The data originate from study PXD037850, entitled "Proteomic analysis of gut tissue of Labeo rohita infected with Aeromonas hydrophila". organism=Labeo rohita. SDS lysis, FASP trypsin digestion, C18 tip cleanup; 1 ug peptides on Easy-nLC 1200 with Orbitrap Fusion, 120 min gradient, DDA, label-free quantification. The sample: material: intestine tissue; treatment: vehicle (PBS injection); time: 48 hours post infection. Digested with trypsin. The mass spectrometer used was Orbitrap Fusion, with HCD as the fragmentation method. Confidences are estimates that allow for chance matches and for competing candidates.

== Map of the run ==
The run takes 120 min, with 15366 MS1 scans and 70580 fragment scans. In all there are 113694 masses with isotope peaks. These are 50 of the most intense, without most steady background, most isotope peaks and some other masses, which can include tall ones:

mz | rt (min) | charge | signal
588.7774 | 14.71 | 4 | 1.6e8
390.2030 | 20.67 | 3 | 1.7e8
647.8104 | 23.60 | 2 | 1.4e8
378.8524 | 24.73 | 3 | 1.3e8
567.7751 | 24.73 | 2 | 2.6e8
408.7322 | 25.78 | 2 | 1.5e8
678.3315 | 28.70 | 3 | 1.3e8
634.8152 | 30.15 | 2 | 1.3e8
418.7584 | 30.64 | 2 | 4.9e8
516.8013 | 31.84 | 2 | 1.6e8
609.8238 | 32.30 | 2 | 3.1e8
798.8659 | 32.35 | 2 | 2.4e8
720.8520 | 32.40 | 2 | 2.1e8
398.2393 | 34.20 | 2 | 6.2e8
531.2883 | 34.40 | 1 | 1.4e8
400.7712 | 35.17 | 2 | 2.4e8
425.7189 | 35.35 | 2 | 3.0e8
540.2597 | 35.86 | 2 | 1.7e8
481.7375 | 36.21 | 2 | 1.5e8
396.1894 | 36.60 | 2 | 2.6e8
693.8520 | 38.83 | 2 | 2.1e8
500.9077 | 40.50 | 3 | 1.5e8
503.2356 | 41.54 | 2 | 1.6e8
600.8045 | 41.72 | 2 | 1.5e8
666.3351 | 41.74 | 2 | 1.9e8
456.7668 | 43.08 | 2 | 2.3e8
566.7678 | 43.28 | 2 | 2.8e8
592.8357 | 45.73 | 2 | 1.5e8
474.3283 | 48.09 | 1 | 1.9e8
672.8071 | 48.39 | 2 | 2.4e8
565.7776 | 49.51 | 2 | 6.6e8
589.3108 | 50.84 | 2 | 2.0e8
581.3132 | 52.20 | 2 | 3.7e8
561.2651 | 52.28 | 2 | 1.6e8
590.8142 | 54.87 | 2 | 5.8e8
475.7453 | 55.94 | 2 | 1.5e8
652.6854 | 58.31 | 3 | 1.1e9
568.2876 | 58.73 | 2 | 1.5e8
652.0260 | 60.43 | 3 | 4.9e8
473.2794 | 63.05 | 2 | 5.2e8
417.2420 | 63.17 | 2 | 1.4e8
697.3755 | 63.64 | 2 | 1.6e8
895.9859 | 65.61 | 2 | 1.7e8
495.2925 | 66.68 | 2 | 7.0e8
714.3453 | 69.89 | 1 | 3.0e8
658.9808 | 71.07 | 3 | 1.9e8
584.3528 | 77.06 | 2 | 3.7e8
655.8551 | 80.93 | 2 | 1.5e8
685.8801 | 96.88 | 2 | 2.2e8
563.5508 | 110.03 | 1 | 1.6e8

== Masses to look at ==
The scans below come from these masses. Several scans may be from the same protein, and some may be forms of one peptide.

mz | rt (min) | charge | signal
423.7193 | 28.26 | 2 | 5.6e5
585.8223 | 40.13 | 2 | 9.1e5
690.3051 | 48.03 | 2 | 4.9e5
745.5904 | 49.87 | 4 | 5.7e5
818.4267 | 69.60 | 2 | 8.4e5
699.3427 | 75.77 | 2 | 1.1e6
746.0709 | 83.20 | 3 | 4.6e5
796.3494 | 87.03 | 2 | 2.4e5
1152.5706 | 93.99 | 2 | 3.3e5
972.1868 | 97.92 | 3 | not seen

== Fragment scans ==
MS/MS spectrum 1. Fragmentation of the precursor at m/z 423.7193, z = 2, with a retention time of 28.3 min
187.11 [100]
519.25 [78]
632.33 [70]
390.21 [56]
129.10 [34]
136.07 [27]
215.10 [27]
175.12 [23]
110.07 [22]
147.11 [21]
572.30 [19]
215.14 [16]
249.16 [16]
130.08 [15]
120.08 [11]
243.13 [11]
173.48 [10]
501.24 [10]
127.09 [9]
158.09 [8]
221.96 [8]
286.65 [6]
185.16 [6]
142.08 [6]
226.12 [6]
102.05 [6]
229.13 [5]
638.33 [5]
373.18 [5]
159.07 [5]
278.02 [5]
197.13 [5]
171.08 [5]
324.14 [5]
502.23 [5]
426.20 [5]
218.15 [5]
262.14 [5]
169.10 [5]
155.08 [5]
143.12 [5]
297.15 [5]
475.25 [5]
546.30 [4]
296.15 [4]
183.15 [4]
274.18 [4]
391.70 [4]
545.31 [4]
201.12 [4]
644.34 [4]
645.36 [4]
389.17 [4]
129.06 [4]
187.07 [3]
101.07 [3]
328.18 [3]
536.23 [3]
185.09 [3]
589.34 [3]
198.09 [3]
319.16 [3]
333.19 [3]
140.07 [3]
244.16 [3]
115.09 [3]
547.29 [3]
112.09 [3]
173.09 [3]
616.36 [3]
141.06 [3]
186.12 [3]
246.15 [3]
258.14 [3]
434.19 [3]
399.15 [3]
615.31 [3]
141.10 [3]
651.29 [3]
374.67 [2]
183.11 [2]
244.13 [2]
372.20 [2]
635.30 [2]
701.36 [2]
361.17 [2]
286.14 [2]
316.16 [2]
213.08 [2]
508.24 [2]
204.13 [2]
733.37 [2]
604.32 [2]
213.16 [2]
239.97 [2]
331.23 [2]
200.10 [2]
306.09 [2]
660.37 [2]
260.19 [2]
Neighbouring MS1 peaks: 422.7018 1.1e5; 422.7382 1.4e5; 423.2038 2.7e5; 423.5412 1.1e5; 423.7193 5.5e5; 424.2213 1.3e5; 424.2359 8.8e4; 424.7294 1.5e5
Top candidate: DVIEGSAR - 0.99
Assignments: 102.05 (immonium E), 112.09 (immonium R-17), 141.06 (internal SA-18), 158.09 (y(1)-17), 159.07 (internal SA), 175.12 (y(1)), 185.16 (internal VI-28), 187.07 (internal EG), 187.11 (a(2)), 213.16 (internal VI), 215.10 (b(2)), 215.14 (internal IE-28), 229.13 (y(2)-17), 243.13 (internal IE), 246.15 (y(2)), 316.16 (y(3)-17), 328.18 (b(3)), 333.19 (y(3)), 372.20 (y(4)-18), 373.18 (y(4)-17), 390.21 (y(4)), 501.24 (y(5)-18), 519.25 (y(5)), 615.31 (y(6)-17), 632.33 (y(6))

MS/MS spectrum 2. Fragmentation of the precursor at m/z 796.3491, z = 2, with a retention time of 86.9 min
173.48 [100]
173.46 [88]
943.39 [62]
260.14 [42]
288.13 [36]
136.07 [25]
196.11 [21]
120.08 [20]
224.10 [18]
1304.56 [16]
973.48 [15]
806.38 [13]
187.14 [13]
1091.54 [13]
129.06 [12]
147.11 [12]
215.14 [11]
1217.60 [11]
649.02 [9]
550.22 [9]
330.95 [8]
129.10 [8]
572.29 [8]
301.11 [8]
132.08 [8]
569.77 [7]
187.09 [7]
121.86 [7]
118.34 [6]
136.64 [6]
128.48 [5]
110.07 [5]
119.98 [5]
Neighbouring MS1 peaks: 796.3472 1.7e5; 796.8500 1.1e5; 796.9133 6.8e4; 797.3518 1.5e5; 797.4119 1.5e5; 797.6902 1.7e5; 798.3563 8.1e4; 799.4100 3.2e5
Top candidate: TWFDVPC(cam)DFNYK - 0.90
Assignments: 120.08 (immonium F), 129.10 (y(1)-18), 136.07 (immonium Y), 147.11 (y(1)), 260.14 (a(2)), 288.13 (b(2)), 943.39 (y(7)), 1304.56 (y(10))

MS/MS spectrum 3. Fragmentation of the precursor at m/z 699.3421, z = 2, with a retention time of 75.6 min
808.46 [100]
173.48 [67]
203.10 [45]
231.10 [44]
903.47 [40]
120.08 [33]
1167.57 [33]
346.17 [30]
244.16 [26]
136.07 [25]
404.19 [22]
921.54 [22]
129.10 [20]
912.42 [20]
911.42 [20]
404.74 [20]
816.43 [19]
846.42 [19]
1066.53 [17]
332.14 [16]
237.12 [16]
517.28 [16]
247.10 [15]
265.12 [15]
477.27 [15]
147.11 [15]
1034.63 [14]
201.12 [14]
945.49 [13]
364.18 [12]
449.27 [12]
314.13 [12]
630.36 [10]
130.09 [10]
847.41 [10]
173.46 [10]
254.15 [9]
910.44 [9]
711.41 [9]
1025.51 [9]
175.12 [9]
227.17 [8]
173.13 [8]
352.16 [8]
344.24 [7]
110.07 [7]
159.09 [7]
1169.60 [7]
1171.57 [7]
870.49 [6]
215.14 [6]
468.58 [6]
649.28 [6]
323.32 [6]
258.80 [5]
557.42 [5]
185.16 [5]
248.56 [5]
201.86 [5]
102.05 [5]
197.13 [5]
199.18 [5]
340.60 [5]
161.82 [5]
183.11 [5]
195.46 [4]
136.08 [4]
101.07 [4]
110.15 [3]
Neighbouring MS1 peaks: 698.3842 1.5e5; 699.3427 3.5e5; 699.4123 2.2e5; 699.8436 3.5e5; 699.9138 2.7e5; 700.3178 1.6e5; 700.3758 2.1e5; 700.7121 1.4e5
Top candidate: TETYSWLLC(cam)PK - 0.99
Assignments: 102.05 (immonium E), 129.10 (y(1)-18), 130.09 (y(1)-17), 136.07 (immonium Y), 147.11 (y(1)), 159.09 (immonium W), 203.10 (a(2)), 231.10 (b(2)), 244.16 (y(2)), 314.13 (b(3)-18), 332.14 (b(3)), 404.19 (y(3)), 517.28 (y(4)), 630.36 (y(5)), 816.43 (y(6)), 903.47 (y(7)), 1066.53 (y(8)), 1167.57 (y(9))

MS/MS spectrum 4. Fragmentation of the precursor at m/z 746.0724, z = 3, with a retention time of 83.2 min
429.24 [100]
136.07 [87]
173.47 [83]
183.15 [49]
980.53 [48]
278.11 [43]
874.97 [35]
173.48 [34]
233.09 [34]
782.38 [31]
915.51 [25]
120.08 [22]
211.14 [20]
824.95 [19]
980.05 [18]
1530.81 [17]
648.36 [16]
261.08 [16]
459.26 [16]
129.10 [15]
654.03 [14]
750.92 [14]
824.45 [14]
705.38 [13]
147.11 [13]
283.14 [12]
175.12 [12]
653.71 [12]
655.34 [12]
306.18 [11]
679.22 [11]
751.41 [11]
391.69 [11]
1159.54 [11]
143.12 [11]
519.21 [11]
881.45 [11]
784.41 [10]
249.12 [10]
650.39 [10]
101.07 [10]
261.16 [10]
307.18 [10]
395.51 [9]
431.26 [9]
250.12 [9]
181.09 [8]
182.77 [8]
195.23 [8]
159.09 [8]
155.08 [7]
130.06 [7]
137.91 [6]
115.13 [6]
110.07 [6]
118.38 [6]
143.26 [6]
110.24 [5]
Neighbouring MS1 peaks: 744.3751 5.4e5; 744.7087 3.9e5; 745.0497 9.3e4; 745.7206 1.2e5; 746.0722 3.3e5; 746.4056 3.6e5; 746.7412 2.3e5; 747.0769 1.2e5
Top candidate: YNPLTFIQTDKPIYIPGQK - 0.90
Assignments: 101.07 (immonium Q), 120.08 (immonium F), 129.10 (y(1)-18), 136.07 (immonium Y), 147.11 (y(1)), 250.12 (a(2)), 261.08 (b(2)-17), 278.11 (b(2)), 283.14 (internal PGQ), 429.24 (y(4)), 459.26 (internal PLTF), 705.38 (y(6)), 750.92 (y(13)^2+), 824.45 (y(14)^2+), 824.95 (y(14)^2+ M+1), 874.97 (y(15)^2+), 915.51 (y(8)), 980.05 (y(17)^2+)

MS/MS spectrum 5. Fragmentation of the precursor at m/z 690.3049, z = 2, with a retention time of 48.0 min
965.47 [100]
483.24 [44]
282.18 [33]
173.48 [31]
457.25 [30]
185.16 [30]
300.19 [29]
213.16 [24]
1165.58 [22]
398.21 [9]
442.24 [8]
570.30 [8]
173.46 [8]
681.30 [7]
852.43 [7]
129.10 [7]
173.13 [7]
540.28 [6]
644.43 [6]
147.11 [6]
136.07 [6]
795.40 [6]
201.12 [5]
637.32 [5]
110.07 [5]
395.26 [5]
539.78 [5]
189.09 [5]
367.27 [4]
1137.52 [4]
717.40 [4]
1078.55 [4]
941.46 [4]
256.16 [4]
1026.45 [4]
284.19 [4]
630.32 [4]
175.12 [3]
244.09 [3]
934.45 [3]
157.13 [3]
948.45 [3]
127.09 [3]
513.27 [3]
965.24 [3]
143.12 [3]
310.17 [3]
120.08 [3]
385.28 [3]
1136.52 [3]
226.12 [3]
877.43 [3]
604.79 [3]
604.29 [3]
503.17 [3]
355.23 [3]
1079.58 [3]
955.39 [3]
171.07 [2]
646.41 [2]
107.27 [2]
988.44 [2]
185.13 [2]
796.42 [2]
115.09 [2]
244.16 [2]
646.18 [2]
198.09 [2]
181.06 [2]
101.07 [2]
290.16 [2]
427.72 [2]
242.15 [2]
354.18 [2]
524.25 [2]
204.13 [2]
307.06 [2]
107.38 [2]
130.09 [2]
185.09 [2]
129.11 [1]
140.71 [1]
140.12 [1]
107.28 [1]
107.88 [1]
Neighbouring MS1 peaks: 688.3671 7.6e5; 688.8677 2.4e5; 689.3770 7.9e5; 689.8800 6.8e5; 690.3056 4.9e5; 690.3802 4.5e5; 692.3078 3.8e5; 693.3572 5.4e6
Top candidate: QDSDGC(cam)FIPQGR - 0.90
Assignments: 101.07 (a(1)), 120.08 (immonium F), 175.12 (y(1)), 244.09 (b(2)), 457.25 (y(4)), 503.17 (b(5)), 646.18 (b(6)-17), 681.30 (precursor-18^2+), 717.40 (y(6)), 877.43 (y(7)), 934.45 (y(8)), 1136.52 (y(10))

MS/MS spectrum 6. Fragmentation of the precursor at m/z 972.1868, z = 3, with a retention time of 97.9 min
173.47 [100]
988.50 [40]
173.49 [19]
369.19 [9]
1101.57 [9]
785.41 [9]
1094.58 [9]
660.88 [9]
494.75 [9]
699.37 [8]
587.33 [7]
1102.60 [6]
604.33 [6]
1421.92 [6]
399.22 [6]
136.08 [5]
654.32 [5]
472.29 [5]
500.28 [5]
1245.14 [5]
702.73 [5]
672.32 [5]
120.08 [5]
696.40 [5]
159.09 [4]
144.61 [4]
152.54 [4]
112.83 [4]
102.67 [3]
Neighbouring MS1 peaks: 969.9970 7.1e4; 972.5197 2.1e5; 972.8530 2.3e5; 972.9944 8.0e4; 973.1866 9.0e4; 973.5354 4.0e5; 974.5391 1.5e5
Top candidate: LSAGADLAPAVQILAYC(cam)VLPSGNVAAGSTK - 0.60
Assignments: 136.08 (immonium Y), 494.75 (y(11)^2+), 672.32 (y(14)-17^2+), 699.37 (b(8)), 988.50 (y(11)), 1094.58 (b(12))

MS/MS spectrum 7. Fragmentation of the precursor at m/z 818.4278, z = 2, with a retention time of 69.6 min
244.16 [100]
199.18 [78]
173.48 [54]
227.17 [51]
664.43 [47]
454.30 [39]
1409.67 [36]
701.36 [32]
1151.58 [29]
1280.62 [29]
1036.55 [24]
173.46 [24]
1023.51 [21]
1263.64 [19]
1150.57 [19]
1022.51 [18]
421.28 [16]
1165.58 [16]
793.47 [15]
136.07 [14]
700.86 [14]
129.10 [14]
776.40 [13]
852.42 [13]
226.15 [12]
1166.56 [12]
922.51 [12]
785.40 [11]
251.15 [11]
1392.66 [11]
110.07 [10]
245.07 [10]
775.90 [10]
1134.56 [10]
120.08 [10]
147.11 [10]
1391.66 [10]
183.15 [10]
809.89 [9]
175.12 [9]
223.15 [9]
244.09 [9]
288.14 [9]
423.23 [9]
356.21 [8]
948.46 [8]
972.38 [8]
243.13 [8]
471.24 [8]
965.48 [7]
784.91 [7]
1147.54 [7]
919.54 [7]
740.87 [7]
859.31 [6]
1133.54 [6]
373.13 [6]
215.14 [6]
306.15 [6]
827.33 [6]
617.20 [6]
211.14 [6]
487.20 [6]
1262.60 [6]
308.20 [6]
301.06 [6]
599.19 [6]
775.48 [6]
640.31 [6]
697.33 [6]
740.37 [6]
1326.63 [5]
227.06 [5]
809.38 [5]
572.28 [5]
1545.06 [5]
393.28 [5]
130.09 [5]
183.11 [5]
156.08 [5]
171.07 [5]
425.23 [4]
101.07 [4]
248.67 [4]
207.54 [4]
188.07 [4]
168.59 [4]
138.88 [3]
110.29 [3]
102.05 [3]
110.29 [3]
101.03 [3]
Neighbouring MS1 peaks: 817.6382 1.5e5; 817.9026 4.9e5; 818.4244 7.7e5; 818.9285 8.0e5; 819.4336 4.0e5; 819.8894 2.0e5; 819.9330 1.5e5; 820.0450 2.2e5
Top candidate: ILEDENEEPLPIPK - 0.99
Assignments: 102.05 (immonium E), 129.10 (y(1)-18), 130.09 (y(1)-17), 147.11 (y(1)), 183.15 (internal PL-28), 199.18 (a(2)), 211.14 (internal PL), 215.14 (internal LE-28), 226.15 (y(2)-18), 227.06 (internal ED-18), 227.17 (b(2)), 243.13 (internal LE), 244.09 (internal EN), 244.16 (y(2)), 245.07 (internal ED), 356.21 (b(3)), 373.13 (internal ENE), 421.28 (internal PLPI), 454.30 (y(4)), 471.24 (b(4)), 487.20 (internal LEDE), 664.43 (y(6)), 775.48 (y(7)-18), 793.47 (y(7)), 922.51 (y(8)), 1036.55 (y(9)), 1165.58 (y(10)), 1262.60 (y(11)-18), 1280.62 (y(11)), 1391.66 (y(12)-18), 1392.66 (b(12)), 1409.67 (y(12))

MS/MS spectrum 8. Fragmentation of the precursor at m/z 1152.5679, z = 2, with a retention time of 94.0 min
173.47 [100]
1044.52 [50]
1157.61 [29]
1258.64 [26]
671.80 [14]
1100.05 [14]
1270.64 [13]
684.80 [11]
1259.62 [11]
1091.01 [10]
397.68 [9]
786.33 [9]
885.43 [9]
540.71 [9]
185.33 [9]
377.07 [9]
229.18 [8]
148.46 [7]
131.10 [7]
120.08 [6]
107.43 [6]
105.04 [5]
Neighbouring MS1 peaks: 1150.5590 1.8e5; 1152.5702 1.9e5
Top candidate: GDSLSEEVDLTLPTDVIEGSAR with an M+1 precursor - 0.60
Assignments: 1044.52 (y(10)), 1157.61 (y(11)), 1258.64 (y(12)), 1259.62 (b(12))

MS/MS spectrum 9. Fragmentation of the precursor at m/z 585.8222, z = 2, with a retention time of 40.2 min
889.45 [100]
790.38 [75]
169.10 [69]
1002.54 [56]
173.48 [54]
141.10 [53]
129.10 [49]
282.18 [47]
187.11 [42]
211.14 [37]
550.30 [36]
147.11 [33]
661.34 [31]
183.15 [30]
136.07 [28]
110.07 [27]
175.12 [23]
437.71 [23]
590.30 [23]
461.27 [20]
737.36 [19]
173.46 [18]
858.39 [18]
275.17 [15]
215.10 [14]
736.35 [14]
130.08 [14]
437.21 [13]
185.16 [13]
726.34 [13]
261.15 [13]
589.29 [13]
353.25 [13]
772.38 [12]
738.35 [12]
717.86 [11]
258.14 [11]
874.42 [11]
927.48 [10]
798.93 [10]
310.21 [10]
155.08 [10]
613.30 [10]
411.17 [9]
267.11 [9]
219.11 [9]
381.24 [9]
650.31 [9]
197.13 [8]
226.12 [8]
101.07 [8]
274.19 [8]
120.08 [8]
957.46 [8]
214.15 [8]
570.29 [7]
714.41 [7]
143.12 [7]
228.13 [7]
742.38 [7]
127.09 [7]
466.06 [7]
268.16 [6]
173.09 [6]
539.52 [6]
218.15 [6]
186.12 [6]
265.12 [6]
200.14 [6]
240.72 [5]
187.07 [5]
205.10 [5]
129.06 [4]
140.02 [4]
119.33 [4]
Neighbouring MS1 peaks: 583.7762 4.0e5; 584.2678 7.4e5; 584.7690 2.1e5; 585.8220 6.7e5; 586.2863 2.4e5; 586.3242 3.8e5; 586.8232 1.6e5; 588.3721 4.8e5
Top candidate: APLVEAESVQK - 0.99
Assignments: 101.07 (immonium Q), 129.10 (y(1)-18), 130.08 (y(1)-17), 141.10 (a(2)), 147.11 (y(1)), 169.10 (b(2)), 183.15 (internal PL-28), 187.11 (internal SV), 200.14 (internal VQ-28), 211.14 (internal PL), 228.13 (internal VQ), 258.14 (y(2)-17), 275.17 (y(2)), 282.18 (b(3)), 310.21 (internal PLV), 353.25 (a(4)), 381.24 (b(4)), 461.27 (y(4)), 550.30 (y(10)^2+), 590.30 (y(5)), 661.34 (y(6)), 772.38 (y(7)-18), 790.38 (y(7)), 889.45 (y(8)), 1002.54 (y(9))

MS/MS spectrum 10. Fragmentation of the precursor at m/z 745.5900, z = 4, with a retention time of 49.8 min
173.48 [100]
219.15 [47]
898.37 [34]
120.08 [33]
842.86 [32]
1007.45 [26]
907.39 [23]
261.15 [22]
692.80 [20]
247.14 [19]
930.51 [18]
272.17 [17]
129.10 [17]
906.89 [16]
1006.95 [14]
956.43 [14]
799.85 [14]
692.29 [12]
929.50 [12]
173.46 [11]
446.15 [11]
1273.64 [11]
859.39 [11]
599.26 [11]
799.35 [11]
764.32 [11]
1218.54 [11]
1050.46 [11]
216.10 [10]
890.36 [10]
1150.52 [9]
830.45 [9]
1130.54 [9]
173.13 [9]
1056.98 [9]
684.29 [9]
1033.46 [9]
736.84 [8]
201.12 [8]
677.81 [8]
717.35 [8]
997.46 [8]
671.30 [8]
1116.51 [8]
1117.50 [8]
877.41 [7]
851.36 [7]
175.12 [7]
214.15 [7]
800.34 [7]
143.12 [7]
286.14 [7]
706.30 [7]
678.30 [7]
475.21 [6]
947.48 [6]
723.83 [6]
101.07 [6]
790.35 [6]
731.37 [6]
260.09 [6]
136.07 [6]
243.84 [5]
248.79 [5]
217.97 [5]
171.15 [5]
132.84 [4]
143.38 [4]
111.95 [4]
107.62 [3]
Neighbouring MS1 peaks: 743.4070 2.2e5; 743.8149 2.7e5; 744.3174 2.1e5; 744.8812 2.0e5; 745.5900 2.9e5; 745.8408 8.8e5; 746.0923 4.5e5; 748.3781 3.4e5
Top candidate: VFSSDGSSTVTVQSAGDTHHFDVNQDNK - 0.90
Assignments: 101.07 (immonium Q), 120.08 (immonium F), 129.10 (y(1)-18), 216.10 (internal SAG), 219.15 (a(2)), 247.14 (b(2)), 260.09 (internal SDG), 261.15 (y(2)), 677.81 (y(11)^2+), 717.35 (y(6)), 790.35 (y(14)-18^2+), 799.35 (y(14)^2+), 799.85 (y(14)^2+ M+1), 842.86 (y(15)^2+), 898.37 (y(16)-17^2+), 906.89 (y(16)^2+), 907.39 (y(16)^2+ M+1), 956.43 (y(17)^2+), 1006.95 (y(18)^2+), 1007.45 (y(18)^2+ M+1), 1050.46 (b(11)-18), 1150.52 (y(21)^2+)

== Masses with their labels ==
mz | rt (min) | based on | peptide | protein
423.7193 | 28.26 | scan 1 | DVIEGSAR | Alpha-2-macroglobulin (A0ABQ8M032)
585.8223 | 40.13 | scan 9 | APLVEAESVQK | Alpha-2-macroglobulin (A0ABQ8M032)
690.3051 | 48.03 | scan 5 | QDSDGC(cam)FIPQGR | Alpha-2-macroglobulin (A0ABQ8M032)
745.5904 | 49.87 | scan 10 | VFSSDGSSTVTVQSAGDTHHFDVNQDNK | Alpha-2-macroglobulin (A0ABQ8M032)
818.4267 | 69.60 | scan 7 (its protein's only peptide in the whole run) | ILEDENEEPLPIPK | Bestrophin homolog (A0ABQ8MXL8) (rests on one peptide)
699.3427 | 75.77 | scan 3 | TETYSWLLC(cam)PK | Alpha-2-macroglobulin (A0ABQ8M032)
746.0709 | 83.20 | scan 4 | YNPLTFIQTDKPIYIPGQK | Alpha-2-macroglobulin (A0ABQ8M032)
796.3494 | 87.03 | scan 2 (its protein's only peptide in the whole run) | TWFDVPC(cam)DFNYK | C-type lectin domain family 4 member E (A0ABQ8LXD2) (rests on one peptide)
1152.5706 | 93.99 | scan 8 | GDSLSEEVDLTLPTDVIEGSAR with an M+1 precursor (uncertain) | a variant or close relative of Alpha-2-macroglobulin (A0ABQ8M032), if the peptide is right
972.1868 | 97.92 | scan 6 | LSAGADLAPAVQILAYC(cam)VLPSGNVAAGSTK (uncertain) | a variant or close relative of Alpha-2-macroglobulin (A0ABQ8M032), if the peptide is right

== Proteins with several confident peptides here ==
- Scans 1, 3, 4, 5, 9 and 10: 6 peptides of Alpha-2-macroglobulin (H4Q32_013074, A0ABQ8M032). These scans cover residues 879-889, 904-911, 1036-1047, 1214-1241, 2917-2935 and 5089-5099 of its 5143 residues. Scans 6 and 8 may belong here too.